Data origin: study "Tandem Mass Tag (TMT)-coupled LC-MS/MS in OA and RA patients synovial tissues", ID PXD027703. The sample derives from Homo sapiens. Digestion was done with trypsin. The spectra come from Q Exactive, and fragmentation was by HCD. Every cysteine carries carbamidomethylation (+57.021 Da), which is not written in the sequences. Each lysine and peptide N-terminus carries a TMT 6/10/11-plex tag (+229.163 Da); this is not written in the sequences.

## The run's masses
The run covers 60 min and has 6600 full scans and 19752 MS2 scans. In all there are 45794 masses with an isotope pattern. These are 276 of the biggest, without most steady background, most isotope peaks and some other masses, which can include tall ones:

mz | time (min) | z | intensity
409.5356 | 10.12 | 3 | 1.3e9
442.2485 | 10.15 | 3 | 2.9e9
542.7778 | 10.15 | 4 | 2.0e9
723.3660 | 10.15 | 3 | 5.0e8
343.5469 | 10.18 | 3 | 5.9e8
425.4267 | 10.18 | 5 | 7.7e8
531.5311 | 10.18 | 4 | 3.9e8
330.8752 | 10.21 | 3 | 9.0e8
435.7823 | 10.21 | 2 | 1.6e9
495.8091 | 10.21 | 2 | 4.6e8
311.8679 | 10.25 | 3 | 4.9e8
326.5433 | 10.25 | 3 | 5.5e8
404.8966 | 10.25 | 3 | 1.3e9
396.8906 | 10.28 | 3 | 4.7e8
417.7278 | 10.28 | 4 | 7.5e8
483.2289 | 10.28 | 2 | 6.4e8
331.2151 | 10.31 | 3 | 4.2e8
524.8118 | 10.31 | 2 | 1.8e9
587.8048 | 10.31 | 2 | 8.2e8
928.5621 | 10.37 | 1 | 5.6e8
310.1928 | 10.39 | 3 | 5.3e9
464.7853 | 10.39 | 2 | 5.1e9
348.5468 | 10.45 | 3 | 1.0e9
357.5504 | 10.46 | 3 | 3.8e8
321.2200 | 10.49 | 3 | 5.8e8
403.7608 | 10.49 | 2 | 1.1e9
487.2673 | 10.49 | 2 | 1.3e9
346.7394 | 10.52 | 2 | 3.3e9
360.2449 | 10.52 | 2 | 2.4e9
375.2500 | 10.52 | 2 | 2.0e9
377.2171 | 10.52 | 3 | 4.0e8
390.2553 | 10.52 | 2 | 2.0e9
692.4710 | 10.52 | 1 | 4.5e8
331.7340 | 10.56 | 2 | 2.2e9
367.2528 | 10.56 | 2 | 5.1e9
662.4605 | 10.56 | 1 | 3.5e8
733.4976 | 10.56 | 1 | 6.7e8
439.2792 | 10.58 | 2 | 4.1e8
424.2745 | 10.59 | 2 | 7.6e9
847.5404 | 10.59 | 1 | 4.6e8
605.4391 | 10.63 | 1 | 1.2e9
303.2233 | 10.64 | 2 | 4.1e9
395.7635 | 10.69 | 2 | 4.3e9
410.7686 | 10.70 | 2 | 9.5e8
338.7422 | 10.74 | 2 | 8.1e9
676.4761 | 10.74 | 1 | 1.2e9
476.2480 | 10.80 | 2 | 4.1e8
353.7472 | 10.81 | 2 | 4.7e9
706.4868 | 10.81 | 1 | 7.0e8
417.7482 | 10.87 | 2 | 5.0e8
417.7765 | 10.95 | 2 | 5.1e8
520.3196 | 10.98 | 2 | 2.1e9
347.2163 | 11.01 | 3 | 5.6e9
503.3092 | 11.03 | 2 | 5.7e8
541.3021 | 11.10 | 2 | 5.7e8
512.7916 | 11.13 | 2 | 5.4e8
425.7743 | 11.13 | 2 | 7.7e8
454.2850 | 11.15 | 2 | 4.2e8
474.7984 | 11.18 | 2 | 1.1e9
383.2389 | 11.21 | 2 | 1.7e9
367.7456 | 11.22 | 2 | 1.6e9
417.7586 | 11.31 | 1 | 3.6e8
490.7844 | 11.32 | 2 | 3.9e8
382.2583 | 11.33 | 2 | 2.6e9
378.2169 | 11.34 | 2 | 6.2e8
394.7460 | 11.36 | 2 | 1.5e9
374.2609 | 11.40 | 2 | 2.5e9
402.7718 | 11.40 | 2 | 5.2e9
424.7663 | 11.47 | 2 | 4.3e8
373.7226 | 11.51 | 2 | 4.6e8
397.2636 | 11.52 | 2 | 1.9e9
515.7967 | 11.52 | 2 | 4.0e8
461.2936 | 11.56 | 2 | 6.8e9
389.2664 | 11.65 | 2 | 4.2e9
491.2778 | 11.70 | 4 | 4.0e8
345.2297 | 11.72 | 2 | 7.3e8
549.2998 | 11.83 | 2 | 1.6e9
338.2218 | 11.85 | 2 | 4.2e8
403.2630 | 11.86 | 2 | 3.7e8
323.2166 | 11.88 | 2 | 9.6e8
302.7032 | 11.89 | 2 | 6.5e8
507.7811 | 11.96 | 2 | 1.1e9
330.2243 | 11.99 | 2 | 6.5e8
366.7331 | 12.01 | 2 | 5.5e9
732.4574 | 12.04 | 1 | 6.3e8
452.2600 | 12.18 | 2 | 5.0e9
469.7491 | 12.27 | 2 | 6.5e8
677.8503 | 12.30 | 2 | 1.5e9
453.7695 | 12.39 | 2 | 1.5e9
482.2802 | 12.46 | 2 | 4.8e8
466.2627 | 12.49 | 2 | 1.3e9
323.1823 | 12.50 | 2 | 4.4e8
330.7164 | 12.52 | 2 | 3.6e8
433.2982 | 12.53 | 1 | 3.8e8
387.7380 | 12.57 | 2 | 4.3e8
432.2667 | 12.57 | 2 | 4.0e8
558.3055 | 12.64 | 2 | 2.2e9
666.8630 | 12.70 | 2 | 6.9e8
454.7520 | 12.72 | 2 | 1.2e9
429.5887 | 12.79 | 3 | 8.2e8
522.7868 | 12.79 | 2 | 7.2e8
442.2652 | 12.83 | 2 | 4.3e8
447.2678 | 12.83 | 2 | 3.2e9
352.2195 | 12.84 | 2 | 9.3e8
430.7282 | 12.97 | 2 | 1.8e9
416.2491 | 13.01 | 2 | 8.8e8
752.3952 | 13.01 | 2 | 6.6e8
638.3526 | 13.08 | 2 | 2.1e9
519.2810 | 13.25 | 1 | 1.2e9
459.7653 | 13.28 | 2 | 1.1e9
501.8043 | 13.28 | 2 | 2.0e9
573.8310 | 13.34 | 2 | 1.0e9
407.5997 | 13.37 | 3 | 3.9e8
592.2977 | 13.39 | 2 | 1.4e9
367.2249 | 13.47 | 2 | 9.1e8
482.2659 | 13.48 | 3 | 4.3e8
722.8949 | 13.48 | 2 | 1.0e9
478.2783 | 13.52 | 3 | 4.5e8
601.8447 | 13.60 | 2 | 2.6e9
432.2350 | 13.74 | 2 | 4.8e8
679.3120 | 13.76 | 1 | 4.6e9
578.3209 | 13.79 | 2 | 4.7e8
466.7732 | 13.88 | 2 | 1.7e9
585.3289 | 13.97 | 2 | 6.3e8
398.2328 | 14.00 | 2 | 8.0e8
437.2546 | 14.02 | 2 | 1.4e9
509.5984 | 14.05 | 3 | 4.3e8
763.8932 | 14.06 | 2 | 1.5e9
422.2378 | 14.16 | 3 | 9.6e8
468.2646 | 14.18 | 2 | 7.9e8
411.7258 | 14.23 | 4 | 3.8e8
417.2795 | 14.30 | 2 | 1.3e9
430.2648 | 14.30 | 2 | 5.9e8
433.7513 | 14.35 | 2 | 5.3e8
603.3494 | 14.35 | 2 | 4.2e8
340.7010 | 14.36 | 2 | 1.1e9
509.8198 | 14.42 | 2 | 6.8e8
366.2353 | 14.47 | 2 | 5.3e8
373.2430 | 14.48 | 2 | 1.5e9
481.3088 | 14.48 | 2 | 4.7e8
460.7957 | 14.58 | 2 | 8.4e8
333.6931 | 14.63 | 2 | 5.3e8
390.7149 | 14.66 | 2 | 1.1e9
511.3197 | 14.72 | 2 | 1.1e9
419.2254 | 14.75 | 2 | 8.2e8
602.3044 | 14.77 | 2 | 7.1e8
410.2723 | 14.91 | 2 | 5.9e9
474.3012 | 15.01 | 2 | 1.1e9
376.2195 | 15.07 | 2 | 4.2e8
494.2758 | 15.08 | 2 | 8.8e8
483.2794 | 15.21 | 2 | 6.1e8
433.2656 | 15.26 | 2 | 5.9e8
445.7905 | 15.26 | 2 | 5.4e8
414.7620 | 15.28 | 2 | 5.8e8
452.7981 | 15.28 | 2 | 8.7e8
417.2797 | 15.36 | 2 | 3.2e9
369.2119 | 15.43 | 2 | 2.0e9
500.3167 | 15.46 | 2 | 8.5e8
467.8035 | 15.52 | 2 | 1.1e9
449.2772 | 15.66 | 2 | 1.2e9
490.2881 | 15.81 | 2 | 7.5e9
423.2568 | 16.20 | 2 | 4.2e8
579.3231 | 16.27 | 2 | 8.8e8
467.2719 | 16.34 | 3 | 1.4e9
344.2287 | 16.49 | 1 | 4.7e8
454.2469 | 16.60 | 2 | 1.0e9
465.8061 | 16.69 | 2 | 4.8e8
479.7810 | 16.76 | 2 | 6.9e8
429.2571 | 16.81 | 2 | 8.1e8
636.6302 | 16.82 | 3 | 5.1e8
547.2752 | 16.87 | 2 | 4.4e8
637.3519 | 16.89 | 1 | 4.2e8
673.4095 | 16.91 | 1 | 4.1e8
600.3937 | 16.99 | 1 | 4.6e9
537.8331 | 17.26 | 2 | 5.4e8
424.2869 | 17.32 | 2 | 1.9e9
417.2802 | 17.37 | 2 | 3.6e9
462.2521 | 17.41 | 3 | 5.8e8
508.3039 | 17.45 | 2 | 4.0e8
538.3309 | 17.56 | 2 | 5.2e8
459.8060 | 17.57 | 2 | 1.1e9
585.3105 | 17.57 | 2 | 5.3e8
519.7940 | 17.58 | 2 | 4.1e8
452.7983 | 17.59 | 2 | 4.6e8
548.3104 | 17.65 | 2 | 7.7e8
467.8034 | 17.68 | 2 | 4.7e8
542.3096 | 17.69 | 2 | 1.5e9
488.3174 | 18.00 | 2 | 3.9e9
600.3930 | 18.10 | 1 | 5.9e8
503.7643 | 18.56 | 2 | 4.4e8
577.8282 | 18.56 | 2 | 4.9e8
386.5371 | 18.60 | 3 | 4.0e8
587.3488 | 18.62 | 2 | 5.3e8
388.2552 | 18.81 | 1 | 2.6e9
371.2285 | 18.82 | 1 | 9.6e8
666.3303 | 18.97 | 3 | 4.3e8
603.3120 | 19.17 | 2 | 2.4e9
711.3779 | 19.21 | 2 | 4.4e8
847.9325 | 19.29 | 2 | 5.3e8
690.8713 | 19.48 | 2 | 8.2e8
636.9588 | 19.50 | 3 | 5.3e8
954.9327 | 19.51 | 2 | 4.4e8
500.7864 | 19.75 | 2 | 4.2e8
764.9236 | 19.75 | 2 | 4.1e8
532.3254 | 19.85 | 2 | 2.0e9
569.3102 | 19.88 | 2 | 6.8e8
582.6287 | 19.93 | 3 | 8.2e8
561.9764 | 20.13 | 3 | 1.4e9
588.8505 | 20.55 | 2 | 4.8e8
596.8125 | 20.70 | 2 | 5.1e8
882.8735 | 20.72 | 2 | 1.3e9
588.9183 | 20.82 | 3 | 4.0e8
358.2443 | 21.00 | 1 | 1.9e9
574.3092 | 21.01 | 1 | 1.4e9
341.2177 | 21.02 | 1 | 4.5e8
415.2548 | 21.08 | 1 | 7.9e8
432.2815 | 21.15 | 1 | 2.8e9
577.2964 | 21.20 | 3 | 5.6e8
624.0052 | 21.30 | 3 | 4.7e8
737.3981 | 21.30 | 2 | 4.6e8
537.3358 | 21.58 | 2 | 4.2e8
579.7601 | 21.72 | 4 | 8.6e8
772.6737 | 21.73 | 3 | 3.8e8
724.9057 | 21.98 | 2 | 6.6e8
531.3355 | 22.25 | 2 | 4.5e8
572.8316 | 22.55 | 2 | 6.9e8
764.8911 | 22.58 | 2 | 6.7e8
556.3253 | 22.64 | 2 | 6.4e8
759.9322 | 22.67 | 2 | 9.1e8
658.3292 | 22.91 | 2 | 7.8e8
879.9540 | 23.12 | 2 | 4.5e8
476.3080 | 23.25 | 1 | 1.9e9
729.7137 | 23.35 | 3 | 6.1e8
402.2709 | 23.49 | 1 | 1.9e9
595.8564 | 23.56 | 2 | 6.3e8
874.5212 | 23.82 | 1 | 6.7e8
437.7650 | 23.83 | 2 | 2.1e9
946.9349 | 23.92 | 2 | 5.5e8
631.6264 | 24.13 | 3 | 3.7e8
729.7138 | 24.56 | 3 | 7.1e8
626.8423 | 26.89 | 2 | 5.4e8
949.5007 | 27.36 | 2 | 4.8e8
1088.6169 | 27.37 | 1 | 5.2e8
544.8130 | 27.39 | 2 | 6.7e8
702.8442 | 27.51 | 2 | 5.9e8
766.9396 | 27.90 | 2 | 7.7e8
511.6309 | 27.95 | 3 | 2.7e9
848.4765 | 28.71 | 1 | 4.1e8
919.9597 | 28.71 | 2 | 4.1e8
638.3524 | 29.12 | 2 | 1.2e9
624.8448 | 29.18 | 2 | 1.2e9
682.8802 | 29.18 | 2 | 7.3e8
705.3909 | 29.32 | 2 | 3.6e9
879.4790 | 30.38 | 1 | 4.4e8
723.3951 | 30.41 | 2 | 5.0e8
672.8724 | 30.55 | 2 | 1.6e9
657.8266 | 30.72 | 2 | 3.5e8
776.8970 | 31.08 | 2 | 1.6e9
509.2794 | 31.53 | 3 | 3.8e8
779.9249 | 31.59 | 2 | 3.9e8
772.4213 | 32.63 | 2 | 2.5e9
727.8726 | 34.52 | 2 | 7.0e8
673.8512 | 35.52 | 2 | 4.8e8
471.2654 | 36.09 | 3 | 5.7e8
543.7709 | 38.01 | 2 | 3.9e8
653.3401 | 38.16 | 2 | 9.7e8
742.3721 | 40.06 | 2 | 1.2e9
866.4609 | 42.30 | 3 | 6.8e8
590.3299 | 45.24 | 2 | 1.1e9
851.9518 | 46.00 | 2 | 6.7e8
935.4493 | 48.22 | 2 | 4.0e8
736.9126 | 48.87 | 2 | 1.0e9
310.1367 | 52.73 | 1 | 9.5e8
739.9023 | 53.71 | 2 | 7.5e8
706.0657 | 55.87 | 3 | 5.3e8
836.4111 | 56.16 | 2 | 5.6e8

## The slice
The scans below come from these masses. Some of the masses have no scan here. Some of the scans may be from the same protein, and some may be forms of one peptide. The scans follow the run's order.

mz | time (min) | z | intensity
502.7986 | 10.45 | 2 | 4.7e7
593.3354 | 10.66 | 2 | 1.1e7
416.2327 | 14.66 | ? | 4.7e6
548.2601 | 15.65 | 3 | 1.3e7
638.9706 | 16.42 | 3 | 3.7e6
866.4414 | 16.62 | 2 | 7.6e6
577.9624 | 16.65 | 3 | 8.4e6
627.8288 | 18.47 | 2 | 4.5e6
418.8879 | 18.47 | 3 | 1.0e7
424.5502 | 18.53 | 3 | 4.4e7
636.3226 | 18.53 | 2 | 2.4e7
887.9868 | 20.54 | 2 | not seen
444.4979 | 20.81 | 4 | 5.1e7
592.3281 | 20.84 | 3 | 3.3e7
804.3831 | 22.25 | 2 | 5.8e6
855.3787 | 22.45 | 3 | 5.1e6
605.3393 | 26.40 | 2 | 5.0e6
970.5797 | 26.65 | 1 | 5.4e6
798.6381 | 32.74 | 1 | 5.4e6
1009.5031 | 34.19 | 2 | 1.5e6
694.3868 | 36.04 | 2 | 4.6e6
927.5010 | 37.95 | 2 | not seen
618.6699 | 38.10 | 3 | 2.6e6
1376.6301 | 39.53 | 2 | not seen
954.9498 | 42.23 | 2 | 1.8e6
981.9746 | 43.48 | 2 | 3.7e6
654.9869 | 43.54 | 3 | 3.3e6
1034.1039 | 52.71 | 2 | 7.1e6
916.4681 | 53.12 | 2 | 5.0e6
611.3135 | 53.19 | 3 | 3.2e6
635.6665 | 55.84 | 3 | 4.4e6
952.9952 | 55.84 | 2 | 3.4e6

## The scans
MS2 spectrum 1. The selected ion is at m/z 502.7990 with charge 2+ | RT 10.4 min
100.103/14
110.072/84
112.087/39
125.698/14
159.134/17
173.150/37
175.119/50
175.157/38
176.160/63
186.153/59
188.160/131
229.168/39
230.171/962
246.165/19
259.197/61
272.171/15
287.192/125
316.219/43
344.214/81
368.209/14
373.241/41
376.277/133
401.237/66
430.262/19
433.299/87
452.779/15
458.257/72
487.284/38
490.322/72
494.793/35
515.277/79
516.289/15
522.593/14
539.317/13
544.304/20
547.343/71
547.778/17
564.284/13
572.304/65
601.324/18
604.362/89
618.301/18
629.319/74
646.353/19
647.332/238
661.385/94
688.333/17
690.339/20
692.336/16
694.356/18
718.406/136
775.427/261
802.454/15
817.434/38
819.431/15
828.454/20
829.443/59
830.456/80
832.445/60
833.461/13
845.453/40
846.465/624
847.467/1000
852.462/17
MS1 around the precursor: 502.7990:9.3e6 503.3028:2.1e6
Best match: GGGGGGGK (near certain)
Peak labels: intact tag 230.171, a1 259.197, b1 287.192, a2 316.219, b2 344.214, a3 373.241, y1 376.277, b3 401.237, a4 430.262, y2 433.299, b4 458.257, a5 487.284, y3 490.322, b5 515.277, a6 544.304, y4 547.343, b6 572.304, a7 601.324, y5 604.362, b7 629.319, y6 661.385, y7 718.406

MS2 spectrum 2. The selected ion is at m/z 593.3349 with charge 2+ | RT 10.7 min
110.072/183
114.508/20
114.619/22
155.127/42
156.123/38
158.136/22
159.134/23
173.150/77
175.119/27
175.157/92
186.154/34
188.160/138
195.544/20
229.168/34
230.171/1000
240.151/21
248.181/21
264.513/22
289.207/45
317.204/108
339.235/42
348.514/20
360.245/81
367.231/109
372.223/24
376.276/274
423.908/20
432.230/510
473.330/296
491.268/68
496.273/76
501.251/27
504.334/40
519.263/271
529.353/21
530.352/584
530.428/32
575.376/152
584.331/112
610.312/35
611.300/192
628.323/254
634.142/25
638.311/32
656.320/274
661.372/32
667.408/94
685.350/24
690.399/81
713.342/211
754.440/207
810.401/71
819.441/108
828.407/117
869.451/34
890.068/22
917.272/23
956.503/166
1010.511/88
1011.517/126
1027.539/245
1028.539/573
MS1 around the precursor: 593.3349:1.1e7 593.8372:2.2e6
Best match: SDSHGPK (near certain)
Peak labels: immonium H 110.072, intact tag 230.171, a1 289.207, b1 317.204, y1 376.276, b2 432.230, y2 473.330, a3 491.268, b3-H2O 501.251, b3 519.263, y3 530.352, precursor-H2O 2+ 584.331, a4 628.323, b4-H2O 638.311, b4 656.320, y4 667.408, a5 685.350, b5 713.342, y5 754.440, b6 810.401

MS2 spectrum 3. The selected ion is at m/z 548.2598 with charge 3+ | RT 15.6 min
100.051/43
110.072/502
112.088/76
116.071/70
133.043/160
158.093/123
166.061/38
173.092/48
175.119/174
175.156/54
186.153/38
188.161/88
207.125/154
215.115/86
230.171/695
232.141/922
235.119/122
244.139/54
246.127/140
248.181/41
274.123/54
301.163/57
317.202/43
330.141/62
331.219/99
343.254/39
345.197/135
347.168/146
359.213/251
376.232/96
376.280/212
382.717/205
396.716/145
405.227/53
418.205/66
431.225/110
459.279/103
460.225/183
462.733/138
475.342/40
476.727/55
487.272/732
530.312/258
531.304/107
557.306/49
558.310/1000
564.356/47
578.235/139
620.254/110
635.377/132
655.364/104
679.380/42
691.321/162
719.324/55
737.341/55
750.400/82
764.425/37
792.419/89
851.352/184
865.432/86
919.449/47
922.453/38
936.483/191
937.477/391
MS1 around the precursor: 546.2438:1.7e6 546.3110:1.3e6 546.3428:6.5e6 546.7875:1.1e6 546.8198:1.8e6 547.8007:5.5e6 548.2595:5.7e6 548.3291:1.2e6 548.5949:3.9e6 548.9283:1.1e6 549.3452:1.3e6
Best match: EQAPHCICAN[+0.9840]GR (near certain)
Peak labels: immonium H 110.072, immonium R-NH3 112.088, immonium C(cam) 133.043, y1-NH3 158.093, y1 175.119, int. PH-CO 207.125, y2-NH3 215.115, intact tag 230.171, y2 232.141, int. PH 235.119, int. CI-CO 246.127, int. CI 274.123, y3-NH3 330.141, a1 331.219, y3 347.168, b1 359.213, b5 2+ 396.716, y4 418.205, a2 459.279, b6 2+ 476.727, b2 487.272, a3 530.312, b3 558.310, y5 578.235, b4 655.364, y6 691.321, a5 764.425, b5 792.419, y7 851.352

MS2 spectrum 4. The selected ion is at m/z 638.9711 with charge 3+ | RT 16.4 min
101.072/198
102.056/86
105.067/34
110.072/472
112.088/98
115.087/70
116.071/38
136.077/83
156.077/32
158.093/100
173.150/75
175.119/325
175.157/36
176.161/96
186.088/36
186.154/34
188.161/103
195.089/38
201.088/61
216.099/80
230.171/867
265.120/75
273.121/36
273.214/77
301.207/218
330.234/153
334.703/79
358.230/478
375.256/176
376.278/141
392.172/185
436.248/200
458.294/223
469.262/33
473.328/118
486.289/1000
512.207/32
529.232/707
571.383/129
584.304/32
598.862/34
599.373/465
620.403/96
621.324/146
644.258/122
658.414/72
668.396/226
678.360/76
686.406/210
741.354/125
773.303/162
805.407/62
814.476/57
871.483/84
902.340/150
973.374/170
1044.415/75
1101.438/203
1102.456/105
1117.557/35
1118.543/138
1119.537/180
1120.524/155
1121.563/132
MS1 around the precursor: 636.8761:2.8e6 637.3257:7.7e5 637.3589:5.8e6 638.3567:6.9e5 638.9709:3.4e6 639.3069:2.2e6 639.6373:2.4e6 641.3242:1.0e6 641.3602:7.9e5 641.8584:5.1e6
Best match: AGQLSQGAAEEDHGCR (near certain)
Peak labels: immonium Q 101.072, immonium E 102.056, immonium H 110.072, immonium R-NH3 112.088, y1-NH3 158.093, y1 175.119, int. GQ 186.088, int. HG 195.089, int. AE 201.088, int. SQ 216.099, intact tag 230.171, y4 2+ 265.120, int. SQG 273.121, a1 273.214, b1 301.207, a2 330.234, b2 358.230, y3 392.172, a3 458.294, b3-NH3 469.262, b3 486.289, y4-NH3 512.207, y4 529.232, b4 599.373, y5 644.258, a5 658.414, b5-H2O 668.396, b5 686.406, y6 773.303, b7 871.483, y7 902.340, y8 973.374, y9 1044.415, y10 1101.438

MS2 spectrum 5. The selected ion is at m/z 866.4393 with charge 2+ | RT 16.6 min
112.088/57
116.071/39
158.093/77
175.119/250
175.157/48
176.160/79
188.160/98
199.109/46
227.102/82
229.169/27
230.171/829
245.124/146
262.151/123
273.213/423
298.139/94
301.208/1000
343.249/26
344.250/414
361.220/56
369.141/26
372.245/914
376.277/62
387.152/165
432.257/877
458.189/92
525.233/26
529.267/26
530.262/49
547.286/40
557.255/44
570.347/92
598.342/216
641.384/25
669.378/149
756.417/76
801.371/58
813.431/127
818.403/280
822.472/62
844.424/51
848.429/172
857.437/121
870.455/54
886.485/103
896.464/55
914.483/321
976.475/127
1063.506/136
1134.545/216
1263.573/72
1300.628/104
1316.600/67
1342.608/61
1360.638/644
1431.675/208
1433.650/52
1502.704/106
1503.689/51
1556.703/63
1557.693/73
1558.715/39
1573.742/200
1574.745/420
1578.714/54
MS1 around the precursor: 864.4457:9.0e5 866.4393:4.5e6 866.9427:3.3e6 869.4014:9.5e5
Best match: AAPEASGTPSSDAVSR (near certain)
Peak labels: immonium R-NH3 112.088, y1-NH3 158.093, y1 175.119, int. TP 199.109, int. PE 227.102, intact tag 230.171, y2-NH3 245.124, y2 262.151, a1 273.213, int. APE 298.139, b1 301.208, a2 344.250, y3 361.220, b2 372.245, int. PSSD 387.152, y4 432.257, int. PSSDA 458.189, y5-NH3 530.262, y5 547.286, int. PSSDAV 557.255, a4 570.347, b4 598.342, a5 641.384, b5 669.378, b6 756.417, y8-NH3 801.371, b7 813.431, y8 818.403, precursor-H2O 2+ 857.437, a8 886.485, b8-H2O 896.464, b8 914.483, y10 976.475, y11 1063.506, y12 1134.545, b12 1300.628, y14 1360.638, y15 1431.675

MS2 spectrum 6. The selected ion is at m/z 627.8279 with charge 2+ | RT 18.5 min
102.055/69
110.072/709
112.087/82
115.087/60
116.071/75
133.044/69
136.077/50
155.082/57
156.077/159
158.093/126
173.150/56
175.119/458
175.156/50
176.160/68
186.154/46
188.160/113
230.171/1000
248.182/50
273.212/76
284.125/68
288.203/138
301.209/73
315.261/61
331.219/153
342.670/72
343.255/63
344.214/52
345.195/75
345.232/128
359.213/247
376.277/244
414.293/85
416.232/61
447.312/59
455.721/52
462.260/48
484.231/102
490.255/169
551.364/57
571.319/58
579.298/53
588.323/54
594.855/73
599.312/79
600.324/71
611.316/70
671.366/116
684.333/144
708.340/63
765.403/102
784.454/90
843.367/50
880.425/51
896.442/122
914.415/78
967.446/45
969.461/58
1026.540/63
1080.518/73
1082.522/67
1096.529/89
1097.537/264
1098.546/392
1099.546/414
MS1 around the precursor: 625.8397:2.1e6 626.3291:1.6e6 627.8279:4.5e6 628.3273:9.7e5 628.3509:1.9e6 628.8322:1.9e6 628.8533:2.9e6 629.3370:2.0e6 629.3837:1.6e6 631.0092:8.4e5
Best match: EMHGPEGLR (near certain)
Peak labels: immonium E 102.055, immonium H 110.072, immonium R-NH3 112.087, y1-NH3 158.093, y1 175.119, intact tag 230.171, int. GPE 284.125, y2 288.203, a1 331.219, b4 2+ 342.670, b1 359.213, b6 2+ 455.721, a2 462.260, b7 2+ 484.231, b2 490.255, y5 571.319, a3 599.312, y6-NH3 611.316, b4 684.333, y7 765.403, y8 896.442, b7 967.446

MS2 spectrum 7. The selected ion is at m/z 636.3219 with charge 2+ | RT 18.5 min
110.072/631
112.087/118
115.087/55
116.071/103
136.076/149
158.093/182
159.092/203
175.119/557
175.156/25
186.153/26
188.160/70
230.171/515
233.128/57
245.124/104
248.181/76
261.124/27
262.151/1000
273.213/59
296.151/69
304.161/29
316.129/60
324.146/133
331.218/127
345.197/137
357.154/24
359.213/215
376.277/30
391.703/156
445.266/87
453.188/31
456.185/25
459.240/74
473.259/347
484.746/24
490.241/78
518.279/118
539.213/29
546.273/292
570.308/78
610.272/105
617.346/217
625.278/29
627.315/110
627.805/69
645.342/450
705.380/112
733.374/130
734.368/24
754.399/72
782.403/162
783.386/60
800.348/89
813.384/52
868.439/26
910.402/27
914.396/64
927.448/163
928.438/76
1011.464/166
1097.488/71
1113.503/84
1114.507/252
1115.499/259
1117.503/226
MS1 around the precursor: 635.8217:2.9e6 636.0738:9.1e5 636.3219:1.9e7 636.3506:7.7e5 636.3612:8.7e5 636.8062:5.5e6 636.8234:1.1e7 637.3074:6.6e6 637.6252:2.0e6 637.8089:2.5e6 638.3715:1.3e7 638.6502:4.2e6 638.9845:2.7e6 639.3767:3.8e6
Best match: DNSVHWER (near certain)
Peak labels: immonium H 110.072, immonium R-NH3 112.087, y1-NH3 158.093, immonium W 159.092, y1 175.119, intact tag 230.171, y2 304.161, b1 345.197, b5 2+ 391.703, int. HWE 453.188, b2 459.240, b6 2+ 484.746, y3 490.241, a3 518.279, b3 546.273, y4-NH3 610.272, a4 617.346, precursor-H2O 2+ 627.315, precursor-NH3 2+ 627.805, b4 645.342, b5 782.403, y7 927.448

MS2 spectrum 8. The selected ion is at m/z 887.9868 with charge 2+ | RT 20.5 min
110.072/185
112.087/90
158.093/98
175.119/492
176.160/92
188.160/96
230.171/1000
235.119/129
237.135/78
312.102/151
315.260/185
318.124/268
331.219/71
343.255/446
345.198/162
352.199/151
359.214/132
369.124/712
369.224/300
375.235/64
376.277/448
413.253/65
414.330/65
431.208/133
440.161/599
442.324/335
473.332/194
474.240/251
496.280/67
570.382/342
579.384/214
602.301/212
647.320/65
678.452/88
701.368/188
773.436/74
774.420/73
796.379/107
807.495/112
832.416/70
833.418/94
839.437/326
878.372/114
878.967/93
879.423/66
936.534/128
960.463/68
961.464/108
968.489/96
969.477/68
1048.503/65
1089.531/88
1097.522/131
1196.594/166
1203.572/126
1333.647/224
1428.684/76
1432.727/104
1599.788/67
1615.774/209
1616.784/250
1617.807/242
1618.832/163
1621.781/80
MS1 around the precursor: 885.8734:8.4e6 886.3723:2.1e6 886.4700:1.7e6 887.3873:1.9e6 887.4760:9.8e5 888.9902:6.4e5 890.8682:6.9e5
Best match: LVHVEEPHTETVR (near certain)
Peak labels: immonium H 110.072, immonium R-NH3 112.087, y1-NH3 158.093, y1 175.119, intact tag 230.171, a1 315.260, b1 343.255, y3 375.235, a2 414.330, b2 442.324, b3 579.384, b4 678.452, b5 807.495, y7 839.437, b6 936.534, y8 968.489, y9 1097.522, y10 1196.594, y11 1333.647, y12 1432.727
Further peaks fit a co-eluting peptide: EDQVMQQNPPK, charge 2, m/z 886.47; its peaks: y1 376.277, y2 473.332, b2 474.240, y3 570.382, b3 602.301, b4 701.368, b6 960.463

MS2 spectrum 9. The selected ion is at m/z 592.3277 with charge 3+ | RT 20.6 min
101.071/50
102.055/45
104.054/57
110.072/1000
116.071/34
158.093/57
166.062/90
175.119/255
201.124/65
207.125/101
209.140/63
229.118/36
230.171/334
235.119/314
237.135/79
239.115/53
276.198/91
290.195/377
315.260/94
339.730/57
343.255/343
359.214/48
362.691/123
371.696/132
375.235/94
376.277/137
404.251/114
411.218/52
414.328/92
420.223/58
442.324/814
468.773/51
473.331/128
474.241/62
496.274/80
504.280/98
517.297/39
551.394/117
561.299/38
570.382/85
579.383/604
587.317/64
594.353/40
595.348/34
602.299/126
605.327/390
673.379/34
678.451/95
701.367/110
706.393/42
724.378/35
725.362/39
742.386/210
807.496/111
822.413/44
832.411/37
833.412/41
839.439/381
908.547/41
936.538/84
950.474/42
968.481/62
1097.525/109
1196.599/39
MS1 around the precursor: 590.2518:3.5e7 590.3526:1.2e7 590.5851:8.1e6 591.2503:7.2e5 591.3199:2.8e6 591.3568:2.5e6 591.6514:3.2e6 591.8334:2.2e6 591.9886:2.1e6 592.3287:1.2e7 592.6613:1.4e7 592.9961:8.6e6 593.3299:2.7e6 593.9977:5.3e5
The same neutral mass as scan 8, in a different charge state and at about the same time. The peaks in common include scan 8's b5, b6, y1, y3, y7, y8, y9 and y10.
Best match: LVHVEEPHTETVR (near certain)
Peak labels: immonium E 102.055, immonium H 110.072, y1-NH3 158.093, y1 175.119, int. TV 201.124, int. PH-CO 207.125, int. VH-CO 209.140, int. VE 229.118, intact tag 230.171, int. PH 235.119, int. VH 237.135, int. HT 239.115, b3 2+ 290.195, a1 315.260, b4 2+ 339.730, b1 343.255, y6-H2O 2+ 362.691, y6 2+ 371.696, y3 375.235, b5 2+ 404.251, y7-H2O 2+ 411.218, a2 414.328, y7 2+ 420.223, b2 442.324, b6 2+ 468.773, y4 504.280, b7 2+ 517.297, a3 551.394, b3 579.383, y5-H2O 587.317, y5 605.327, b4 678.451, y6-H2O 724.378, y6-NH3 725.362, y6 742.386, b5 807.496, y7-NH3 822.413, y7 839.439, a6 908.547, b6 936.538, y8-H2O 950.474, y8 968.481, y9 1097.525, y10 1196.599
Further peaks fit a co-eluting peptide: EDQVMQQNPPK, charge 3, m/z 591.32; its peaks: y1 376.277, y2 473.331, b2 474.241, y3 570.382, b3 602.299, b4 701.367, b5 832.411

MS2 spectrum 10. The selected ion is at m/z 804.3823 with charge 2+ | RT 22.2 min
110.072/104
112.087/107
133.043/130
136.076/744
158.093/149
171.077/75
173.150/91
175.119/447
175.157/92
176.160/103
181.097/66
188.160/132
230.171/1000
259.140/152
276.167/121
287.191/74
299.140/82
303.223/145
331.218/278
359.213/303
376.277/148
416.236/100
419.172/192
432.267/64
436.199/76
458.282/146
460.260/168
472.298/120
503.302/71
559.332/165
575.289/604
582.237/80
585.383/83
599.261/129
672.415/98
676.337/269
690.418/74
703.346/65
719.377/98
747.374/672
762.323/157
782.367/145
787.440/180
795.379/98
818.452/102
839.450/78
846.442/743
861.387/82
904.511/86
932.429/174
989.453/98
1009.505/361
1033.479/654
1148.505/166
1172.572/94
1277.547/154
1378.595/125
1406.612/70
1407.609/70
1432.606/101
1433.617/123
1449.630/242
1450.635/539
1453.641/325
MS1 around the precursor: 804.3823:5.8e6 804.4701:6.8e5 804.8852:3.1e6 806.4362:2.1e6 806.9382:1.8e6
Best match: TEDTAVYYCTR (near certain)
Peak labels: immonium R-NH3 112.087, immonium C(cam) 133.043, immonium Y 136.076, y1-NH3 158.093, y1 175.119, intact tag 230.171, y2-NH3 259.140, y2 276.167, a1 303.223, b1 331.218, y3-NH3 419.172, a2 432.267, y3 436.199, b2 460.260, b3 575.289, y4-NH3 582.237, y4 599.261, b4 676.337, a5 719.377, b5 747.374, y5 762.323, precursor-H2O 2+ 795.379, a6 818.452, b6 846.442, y6 861.387, y7 932.429, b7 1009.505, y8 1033.479, y9 1148.505, b8 1172.572, y10 1277.547

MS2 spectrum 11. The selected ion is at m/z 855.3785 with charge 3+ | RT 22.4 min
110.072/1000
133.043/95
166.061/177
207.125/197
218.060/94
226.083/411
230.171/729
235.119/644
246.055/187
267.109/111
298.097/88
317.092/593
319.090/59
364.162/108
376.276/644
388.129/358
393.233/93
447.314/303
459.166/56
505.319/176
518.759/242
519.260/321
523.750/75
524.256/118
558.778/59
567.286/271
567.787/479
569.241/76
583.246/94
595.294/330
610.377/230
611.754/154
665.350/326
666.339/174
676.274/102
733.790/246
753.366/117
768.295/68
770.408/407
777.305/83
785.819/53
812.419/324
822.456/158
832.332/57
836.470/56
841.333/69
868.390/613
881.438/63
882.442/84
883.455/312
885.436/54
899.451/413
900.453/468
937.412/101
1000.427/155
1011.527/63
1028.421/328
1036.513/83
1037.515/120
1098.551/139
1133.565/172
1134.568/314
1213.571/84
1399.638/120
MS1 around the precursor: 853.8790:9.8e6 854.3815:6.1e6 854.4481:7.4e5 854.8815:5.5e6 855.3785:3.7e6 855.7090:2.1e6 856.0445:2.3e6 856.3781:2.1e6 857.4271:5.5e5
Best match: YSDASDCHGEDSQAFCEK (near certain)
Peak labels: immonium H 110.072, immonium C(cam) 133.043, intact tag 230.171, y1 376.276, b1 393.233, y2 505.319, b8 2+ 583.246, b3 595.294, b9 2+ 611.754, y3 665.350, b10 2+ 676.274, b11 2+ 733.790, b5 753.366, b12-H2O 2+ 768.295, b12 2+ 777.305, y4 812.419, b13-H2O 2+ 832.332, b13 2+ 841.333, b6 868.390, y5 883.455, a7 1000.427, b7 1028.421, y7 1098.551, y8 1213.571, y10 1399.638

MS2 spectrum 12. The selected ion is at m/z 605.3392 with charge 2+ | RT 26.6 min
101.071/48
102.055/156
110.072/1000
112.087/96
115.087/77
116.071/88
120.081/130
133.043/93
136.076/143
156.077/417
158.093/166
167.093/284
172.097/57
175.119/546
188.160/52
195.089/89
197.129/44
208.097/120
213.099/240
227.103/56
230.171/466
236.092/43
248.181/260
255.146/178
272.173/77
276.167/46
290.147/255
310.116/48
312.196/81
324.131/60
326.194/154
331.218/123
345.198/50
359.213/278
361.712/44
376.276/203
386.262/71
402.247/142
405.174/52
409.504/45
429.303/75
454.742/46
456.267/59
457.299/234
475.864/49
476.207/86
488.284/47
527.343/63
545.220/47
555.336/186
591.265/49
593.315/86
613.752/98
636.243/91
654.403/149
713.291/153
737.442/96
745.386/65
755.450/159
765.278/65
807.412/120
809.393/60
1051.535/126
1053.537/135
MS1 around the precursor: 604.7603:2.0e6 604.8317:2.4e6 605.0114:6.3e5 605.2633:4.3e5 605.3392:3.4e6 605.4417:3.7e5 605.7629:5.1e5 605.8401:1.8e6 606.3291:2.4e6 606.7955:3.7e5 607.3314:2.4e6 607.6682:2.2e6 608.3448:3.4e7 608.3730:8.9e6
Best match: EPVVTLEGH (near certain)
Peak labels: immonium E 102.055, immonium H 110.072, y1 156.077, y2-H2O 195.089, y2 213.099, intact tag 230.171, y3-H2O 324.131, a1 331.218, b1 359.213, b2 456.267, a3 527.343, b3 555.336, b4 654.403, b5-H2O 737.442, b5 755.450

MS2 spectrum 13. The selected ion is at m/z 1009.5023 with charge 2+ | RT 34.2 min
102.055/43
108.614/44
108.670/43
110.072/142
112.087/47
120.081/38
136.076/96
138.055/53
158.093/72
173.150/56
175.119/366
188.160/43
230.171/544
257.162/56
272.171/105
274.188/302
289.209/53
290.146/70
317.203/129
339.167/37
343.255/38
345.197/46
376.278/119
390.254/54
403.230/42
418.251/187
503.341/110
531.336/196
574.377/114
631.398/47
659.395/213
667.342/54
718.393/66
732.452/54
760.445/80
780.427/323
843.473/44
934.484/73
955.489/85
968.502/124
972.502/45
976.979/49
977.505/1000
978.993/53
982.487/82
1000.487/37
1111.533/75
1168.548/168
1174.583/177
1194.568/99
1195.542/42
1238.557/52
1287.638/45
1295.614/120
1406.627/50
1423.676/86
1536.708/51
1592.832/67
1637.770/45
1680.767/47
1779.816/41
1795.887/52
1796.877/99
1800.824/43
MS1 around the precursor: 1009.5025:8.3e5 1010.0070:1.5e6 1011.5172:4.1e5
Best match: STLQTM[+15.9949]ESDIYTEVR (near certain)
Peak labels: immonium E 102.055, immonium R-NH3 112.087, immonium Y 136.076, y1-NH3 158.093, y1 175.119, intact tag 230.171, y2-NH3 257.162, y2 274.188, a1 289.209, b1 317.203, a2 390.254, y3 403.230, b2 418.251, a3 503.341, b3 531.336, a4 631.398, b4 659.395, y5 667.342, a5 732.452, b5 760.445, y6 780.427, precursor-CH4SO 2+ 977.505, y8 982.487, y9 1111.533, b9-CH4SO 1174.583, y10-CH4SO 1194.568, y11-CH4SO 1295.614, y12-CH4SO 1423.676

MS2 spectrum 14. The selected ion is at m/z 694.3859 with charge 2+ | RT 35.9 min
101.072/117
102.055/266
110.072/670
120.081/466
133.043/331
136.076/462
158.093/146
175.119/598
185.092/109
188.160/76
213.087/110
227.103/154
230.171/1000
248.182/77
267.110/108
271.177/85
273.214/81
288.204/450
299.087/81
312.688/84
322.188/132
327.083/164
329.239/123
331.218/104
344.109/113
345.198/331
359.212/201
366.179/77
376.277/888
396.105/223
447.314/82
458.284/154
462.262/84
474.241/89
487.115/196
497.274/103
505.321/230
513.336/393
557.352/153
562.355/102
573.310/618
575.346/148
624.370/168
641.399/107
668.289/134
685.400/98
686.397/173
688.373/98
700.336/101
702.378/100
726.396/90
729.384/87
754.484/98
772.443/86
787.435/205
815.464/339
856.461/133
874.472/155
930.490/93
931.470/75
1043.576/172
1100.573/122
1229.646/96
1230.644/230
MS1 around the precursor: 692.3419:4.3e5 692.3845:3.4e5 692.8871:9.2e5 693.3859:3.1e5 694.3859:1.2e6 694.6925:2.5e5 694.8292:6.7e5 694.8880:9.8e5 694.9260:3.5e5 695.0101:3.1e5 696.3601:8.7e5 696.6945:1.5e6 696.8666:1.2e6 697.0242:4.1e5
Best match: DLDITSPELR (near certain)
Peak labels: immonium E 102.055, y1-NH3 158.093, y1 175.119, intact tag 230.171, y2-NH3 271.177, y2 288.204, b1 345.198, b2 458.284, y4-NH3 497.274, b3 573.310, b4 686.397, y6 702.378, b5 787.435, y7 815.464, b6-H2O 856.461, b6 874.472, y8 930.490, y9 1043.576, b8 1100.573

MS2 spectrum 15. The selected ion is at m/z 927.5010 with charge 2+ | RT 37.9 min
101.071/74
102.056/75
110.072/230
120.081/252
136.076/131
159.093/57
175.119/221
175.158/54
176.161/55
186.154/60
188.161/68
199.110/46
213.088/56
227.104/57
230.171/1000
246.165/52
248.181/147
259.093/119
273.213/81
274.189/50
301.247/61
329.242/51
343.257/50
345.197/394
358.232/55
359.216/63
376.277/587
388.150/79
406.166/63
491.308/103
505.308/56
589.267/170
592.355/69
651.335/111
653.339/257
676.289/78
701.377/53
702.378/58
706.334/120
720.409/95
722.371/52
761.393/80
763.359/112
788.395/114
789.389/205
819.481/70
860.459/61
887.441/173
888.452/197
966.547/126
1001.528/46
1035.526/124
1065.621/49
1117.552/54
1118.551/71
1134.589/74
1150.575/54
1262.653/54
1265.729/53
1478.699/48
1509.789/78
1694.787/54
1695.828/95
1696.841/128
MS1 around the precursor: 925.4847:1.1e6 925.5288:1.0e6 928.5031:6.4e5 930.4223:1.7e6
Best match: N[+0.9840]EDSLVFVQTDK (near certain)
Peak labels: immonium Q 101.071, immonium E 102.056, immonium F 120.081, intact tag 230.171, b1 345.197, y1 376.277, y2 491.308, b3 589.267, y3 592.355, b4 676.289, y4 720.409, a5 761.393, b5 789.389, y5 819.481, a6 860.459, b6 888.452, y6 966.547, b7 1035.526, y7 1065.621, b8-NH3 1117.552, b8-NH3 isotope 1118.551, b8 1134.589, b9 1262.653, y9 1265.729, b11 1478.699, y11 1509.789

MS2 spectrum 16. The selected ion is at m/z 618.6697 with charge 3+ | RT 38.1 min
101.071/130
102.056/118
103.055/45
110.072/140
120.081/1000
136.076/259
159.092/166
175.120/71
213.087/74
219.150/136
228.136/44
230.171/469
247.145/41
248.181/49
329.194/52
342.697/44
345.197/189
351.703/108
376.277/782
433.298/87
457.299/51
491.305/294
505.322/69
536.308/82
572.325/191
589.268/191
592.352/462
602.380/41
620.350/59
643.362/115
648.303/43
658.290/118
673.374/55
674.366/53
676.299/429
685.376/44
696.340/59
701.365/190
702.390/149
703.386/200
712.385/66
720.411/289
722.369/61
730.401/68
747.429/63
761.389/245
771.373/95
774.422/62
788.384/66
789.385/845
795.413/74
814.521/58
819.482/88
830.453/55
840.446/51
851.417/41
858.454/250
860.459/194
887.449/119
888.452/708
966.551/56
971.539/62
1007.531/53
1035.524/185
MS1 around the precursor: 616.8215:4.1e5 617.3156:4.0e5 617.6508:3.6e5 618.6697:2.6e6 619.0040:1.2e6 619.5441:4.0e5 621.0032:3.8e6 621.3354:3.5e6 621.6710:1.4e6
Same neutral mass as scan 15, at another charge and at about the same time. The peaks in common include that scan's b6, b7, y1, y2, y3, y4, y5 and y6.
Best match: N[+0.9840]EDSLVFVQTDK (near certain)
Peak labels: immonium Q 101.071, immonium E 102.056, immonium F 120.081, int. VF-CO 219.150, int. VQ 228.136, intact tag 230.171, int. VF 247.145, b1 345.197, y4-H2O 2+ 351.703, y1 376.277, y2 491.305, b3 589.268, y3 592.352, a4 648.303, b4-H2O 658.290, b4 676.299, y4-NH3 703.386, y4 720.411, a5 761.389, b5-H2O 771.373, b5 789.385, y5 819.482, a6 860.459, b6 888.452, y6 966.551, a7 1007.531, b7 1035.524

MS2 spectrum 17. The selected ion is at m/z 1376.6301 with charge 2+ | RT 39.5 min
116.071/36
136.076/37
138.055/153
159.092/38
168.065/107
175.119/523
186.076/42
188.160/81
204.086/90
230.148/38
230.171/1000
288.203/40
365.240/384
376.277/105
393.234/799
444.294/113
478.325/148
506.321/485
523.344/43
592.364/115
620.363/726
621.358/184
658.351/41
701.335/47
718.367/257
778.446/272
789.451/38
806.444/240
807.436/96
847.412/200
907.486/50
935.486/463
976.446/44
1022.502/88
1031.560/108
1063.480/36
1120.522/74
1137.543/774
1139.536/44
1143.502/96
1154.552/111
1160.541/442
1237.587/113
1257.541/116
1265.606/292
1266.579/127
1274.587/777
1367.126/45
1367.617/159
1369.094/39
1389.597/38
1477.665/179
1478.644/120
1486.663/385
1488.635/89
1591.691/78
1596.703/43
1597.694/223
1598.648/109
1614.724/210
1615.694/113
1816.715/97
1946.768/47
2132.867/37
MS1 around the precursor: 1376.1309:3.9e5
Best match: YLNWESDQPDNPSEENCGVIR as its M+1 isotope (very likely)
Peak labels: immonium Y 136.076, immonium W 159.092, y1 175.119, intact tag 230.171, y2 288.203, a1 365.240, b1 393.234, y4 444.294, a2 478.325, b2 506.321, a3 592.364, b3 620.363, y6-NH3 701.335, y6 718.367, a4 778.446, b4 806.444, y7 847.412, a5 907.486, b5 935.486, y8 976.446, y9 1063.480, b7-NH3 1120.522, b7 1137.543, y10-NH3 1143.502, y10 1160.541, y11-NH3 1257.541, b8 1265.606, y11 1274.587, precursor-H2O 2+ 1367.126, precursor-NH3 2+ 1367.617, y12 1389.597, b10 1477.665, y13 1486.663, y14-H2O 1596.703, y14-NH3 1597.694, y14 1614.724

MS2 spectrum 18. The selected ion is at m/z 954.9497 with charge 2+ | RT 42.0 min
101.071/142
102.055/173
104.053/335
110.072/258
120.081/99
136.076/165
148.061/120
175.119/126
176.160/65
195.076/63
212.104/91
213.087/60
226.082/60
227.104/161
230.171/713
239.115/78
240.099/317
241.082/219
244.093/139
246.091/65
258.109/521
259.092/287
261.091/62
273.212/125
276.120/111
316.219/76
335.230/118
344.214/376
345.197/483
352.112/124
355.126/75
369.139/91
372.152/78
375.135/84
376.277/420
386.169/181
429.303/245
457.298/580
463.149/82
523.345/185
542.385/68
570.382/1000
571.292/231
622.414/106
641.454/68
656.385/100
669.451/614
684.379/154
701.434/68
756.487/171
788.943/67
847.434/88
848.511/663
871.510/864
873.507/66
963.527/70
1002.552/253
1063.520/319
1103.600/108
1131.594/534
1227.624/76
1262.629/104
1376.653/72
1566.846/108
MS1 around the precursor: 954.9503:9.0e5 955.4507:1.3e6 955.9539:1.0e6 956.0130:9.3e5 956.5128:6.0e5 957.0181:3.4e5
Best match: NILVSDMEMNEQQE (near certain)
Peak labels: immonium Q 101.071, immonium E 102.055, immonium M 104.053, y1 148.061, int. NE-H2O 226.082, intact tag 230.171, int. NE 244.093, int. MN 246.091, y2-H2O 258.109, y2-NH3 259.092, int. ME 261.091, y2 276.120, a1 316.219, b1 344.214, int. NEQ 372.152, int. EMN 375.135, y3-H2O 386.169, a2 429.303, b2 457.298, int. SDME 463.149, a3 542.385, b3 570.382, a4 641.454, b4 669.451, b5 756.487, b6 871.510, b7 1002.552, a8 1103.600, b8 1131.594, b9 1262.629

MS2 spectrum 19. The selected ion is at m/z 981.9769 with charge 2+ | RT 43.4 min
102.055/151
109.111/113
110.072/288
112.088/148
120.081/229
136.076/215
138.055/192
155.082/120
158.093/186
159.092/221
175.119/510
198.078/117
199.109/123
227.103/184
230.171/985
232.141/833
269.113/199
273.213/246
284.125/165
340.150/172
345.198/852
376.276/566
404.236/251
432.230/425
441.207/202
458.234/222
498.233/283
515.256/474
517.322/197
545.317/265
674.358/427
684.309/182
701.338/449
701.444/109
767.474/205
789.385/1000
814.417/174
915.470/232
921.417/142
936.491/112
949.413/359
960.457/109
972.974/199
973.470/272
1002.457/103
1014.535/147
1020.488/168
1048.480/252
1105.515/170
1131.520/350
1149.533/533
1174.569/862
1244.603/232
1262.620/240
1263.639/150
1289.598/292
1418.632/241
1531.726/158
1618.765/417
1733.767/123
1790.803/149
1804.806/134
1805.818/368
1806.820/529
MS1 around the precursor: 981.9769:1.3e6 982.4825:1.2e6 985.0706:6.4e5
Best match: DSLEDCVTIWGPEGR (near certain)
Peak labels: immonium E 102.055, immonium R-NH3 112.088, int. GP 155.082, y1-NH3 158.093, immonium W 159.092, y1 175.119, int. PE-CO 199.109, int. PE 227.103, intact tag 230.171, y2 232.141, int. GPE 284.125, b1 345.198, a2 404.236, b2 432.230, y4-NH3 441.207, y4 458.234, y5-NH3 498.233, y5 515.256, a3 517.322, b3 545.317, b4 674.358, y6-NH3 684.309, y6 701.338, b5 789.385, y7 814.417, y8 915.470, a6 921.417, b6 949.413, precursor-H2O 2+ 972.974, precursor-NH3 2+ 973.470, y9 1014.535, a7 1020.488, b7 1048.480, b8-H2O 1131.520, b8 1149.533, y10 1174.569, b9-H2O 1244.603, b9 1262.620, y11 1289.598, y12 1418.632, y13 1531.726, y14 1618.765

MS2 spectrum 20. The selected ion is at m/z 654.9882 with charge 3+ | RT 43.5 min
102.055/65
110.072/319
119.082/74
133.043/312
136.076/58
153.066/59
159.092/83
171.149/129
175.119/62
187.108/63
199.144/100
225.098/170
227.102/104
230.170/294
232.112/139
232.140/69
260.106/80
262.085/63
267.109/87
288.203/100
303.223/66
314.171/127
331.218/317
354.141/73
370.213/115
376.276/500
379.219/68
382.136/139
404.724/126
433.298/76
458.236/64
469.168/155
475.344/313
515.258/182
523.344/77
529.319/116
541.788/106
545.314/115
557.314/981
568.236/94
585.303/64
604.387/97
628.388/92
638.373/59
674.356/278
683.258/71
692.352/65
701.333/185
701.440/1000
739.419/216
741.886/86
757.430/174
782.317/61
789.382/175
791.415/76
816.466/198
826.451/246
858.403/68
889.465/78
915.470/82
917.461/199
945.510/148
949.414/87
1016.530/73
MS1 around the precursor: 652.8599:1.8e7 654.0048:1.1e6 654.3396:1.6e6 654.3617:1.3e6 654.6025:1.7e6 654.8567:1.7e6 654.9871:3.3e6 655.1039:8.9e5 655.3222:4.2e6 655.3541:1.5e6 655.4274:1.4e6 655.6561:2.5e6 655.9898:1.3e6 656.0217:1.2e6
The same neutral mass as scan 19, at another charge and at about the same time. Shared peaks include scan 19's b5, b6, y1, y2, y4, y5, y6 and y8.
Best match: DSLEDCVTIWGPEGR (very likely)
Peak labels: immonium E 102.055, immonium C(cam) 133.043, immonium W 159.092, y1 175.119, intact tag 230.170, y2 232.140, y4 458.236, y5 515.258, b3 545.314, b4 674.356, y6 701.333, b5 789.382, y8 915.470, b6 949.414

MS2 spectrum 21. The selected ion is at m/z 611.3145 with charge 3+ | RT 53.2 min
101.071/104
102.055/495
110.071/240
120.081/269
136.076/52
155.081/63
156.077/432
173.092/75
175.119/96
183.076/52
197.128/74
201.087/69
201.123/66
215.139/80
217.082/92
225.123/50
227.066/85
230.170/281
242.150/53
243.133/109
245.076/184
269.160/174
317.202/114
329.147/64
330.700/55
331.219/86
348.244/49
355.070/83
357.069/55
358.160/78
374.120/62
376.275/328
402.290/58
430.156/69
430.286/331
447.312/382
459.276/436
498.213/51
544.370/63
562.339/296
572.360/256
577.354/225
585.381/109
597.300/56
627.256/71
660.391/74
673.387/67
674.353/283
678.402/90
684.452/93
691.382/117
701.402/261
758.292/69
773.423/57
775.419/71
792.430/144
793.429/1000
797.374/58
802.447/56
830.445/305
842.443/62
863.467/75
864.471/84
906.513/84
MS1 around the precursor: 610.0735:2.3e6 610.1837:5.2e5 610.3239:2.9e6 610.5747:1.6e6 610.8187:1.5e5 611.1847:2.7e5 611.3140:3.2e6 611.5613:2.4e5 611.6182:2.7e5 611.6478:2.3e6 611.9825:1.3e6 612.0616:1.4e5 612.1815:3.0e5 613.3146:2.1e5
Best match: SLFTDLEAENDVLH (near certain)
Peak labels: immonium E 102.055, immonium H 110.071, immonium F 120.081, y1 156.077, intact tag 230.170, y2 269.160, b1 317.202, int. NDV 329.147, int. DLE 358.160, a2 402.290, int. AEND 430.156, b2 430.286, b3 577.354, y5 597.300, b4-H2O 660.391, b4 678.402, b5-H2O 775.419, b5 793.429, y7 797.374, b6 906.513

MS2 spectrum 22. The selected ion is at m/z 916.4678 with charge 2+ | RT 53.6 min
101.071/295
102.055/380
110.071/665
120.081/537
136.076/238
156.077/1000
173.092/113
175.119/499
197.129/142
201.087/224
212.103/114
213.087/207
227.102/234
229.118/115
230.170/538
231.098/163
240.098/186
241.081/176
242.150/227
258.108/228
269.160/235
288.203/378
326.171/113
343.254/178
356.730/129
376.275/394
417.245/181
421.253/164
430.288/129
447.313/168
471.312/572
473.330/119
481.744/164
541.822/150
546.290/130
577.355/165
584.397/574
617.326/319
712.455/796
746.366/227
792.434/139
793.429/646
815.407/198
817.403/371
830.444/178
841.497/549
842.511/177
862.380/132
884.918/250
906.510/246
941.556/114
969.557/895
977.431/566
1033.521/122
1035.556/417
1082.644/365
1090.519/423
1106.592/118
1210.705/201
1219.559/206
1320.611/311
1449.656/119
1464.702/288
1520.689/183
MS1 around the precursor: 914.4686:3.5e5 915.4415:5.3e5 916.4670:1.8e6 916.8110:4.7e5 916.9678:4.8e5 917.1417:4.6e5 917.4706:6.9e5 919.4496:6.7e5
Same neutral mass as scan 21, at another charge and at about the same time. Shared peaks include scan 21's b2, b3, b5, b6, y1 and y2.
Best match: SLFTDLEAENDVLH (near certain)
Peak labels: immonium E 102.055, immonium H 110.071, immonium F 120.081, y1 156.077, intact tag 230.170, y2 269.160, b2 430.288, b3 577.355, b5 793.429, b6 906.510, b7 1035.556, b8 1106.592, b11 1464.702

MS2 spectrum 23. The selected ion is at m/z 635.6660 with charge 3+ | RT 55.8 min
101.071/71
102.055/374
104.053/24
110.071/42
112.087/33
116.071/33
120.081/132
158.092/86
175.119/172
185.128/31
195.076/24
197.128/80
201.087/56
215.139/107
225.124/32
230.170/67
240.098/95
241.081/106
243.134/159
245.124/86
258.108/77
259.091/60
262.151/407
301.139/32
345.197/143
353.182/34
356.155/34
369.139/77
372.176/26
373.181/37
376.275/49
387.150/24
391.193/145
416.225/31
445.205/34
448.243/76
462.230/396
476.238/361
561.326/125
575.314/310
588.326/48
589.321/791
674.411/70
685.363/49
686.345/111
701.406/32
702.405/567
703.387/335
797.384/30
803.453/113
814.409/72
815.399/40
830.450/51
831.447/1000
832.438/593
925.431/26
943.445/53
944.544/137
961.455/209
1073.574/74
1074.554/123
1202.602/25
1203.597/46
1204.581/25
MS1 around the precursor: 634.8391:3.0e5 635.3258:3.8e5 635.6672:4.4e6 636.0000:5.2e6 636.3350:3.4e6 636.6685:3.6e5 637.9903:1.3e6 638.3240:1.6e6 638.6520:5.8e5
Best match: DMLLELEEQLAESR (near certain)
Peak labels: immonium Q 101.071, immonium E 102.055, immonium M 104.053, immonium R-NH3 112.087, y1-NH3 158.092, y1 175.119, int. LA 185.128, int. AE 201.087, int. LE-CO 215.139, int. LE-H2O 225.124, intact tag 230.170, int. EQ-H2O 240.098, int. EE-H2O 241.081, int. LE 243.134, y2-NH3 245.124, int. EQ 258.108, int. EE 259.091, y2 262.151, b1 345.197, int. EEQ-H2O 369.139, int. ELE 372.176, y3-H2O 373.181, int. EEQ 387.150, y3 391.193, y4-NH3 445.205, a2 448.243, y4 462.230, b2 476.238, a3 561.326, y5 575.314, b3 589.321, a4 674.411, y6-H2O 685.363, y6-NH3 686.345, b4 702.405, a5 803.453, y7-H2O 814.409, b5 831.447, y8-H2O 943.445, y8 961.455, b7 1073.574

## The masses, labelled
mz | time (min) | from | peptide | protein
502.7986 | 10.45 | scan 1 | GGGGGGGK | CKAP4 (or a close relative)
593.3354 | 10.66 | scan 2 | SDSHGPK | CKAP4
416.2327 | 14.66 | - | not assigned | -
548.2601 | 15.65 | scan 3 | EQAPHCICAN[+0.9840]GR | A2M
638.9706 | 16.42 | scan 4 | AGQLSQGAAEEDHGCR | MRC2
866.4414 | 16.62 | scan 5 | AAPEASGTPSSDAVSR | CORO1A
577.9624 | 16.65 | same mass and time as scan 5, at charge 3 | AAPEASGTPSSDAVSR | CORO1A
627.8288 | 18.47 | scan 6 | EMHGPEGLR | A2M
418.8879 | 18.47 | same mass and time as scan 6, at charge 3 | EMHGPEGLR | A2M
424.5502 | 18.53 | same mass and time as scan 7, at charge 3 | DNSVHWER | A2M
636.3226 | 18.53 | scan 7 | DNSVHWER | A2M
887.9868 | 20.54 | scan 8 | LVHVEEPHTETVR | A2M
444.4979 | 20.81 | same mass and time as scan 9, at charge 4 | LVHVEEPHTETVR | A2M
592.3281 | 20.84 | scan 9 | LVHVEEPHTETVR | A2M
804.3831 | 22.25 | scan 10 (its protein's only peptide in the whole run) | TEDTAVYYCTR | IGHV3-49 (or a close relative) (rests on one peptide)
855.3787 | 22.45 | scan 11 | YSDASDCHGEDSQAFCEK | A2M
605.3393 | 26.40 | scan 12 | EPVVTLEGH | CORO1A
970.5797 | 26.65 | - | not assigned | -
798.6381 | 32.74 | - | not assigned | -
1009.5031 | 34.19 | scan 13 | STLQTM[+15.9949]ESDIYTEVR | CKAP4
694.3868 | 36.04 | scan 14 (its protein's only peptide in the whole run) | DLDITSPELR | TRIM21 (rests on one peptide)
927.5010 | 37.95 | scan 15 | N[+0.9840]EDSLVFVQTDK | A2M
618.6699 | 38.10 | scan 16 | N[+0.9840]EDSLVFVQTDK | A2M
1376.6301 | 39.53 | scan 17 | YLNWESDQPDNPSEENCGVIR as its M+1 isotope | MRC2
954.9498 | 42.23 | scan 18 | NILVSDMEMNEQQE | MRC2
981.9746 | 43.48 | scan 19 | DSLEDCVTIWGPEGR | MRC2
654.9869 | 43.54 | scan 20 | DSLEDCVTIWGPEGR | MRC2
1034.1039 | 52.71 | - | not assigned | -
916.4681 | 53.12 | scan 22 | SLFTDLEAENDVLH | A2M
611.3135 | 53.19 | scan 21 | SLFTDLEAENDVLH | A2M
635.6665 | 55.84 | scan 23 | DMLLELEEQLAESR | LRRFIP1
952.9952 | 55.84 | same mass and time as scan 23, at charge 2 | DMLLELEEQLAESR | LRRFIP1

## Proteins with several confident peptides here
- Scans 1, 2 and 13: 3 peptides of Cytoskeleton-associated protein 4 (CKAP4, Q07065). These scans cover residues 71-78, 312-326 and 382-388 of its 602 residues. 1 of the peptides could also come from a close relative.
- Scans 3, 6, 7, 8, 9, 11, 15, 16, 21 and 22: 7 peptides of Alpha-2-macroglobulin (A2M, P01023). These scans cover residues 72-85, 124-135, 272-289, 696-704, 720-732, 842-853 and 1178-1185 of its 1474 residues.
- Scans 4, 17, 18, 19 and 20: 4 peptides of C-type mannose receptor 2 (MRC2, Q9UBG0). These scans cover residues 319-339, 476-490, 507-522 and 1466-1479 of its 1479 residues.
- Scans 5 and 12: 2 peptides of Coronin-1A (CORO1A, P31146). These scans cover residues 122-130 and 417-432 of its 461 residues.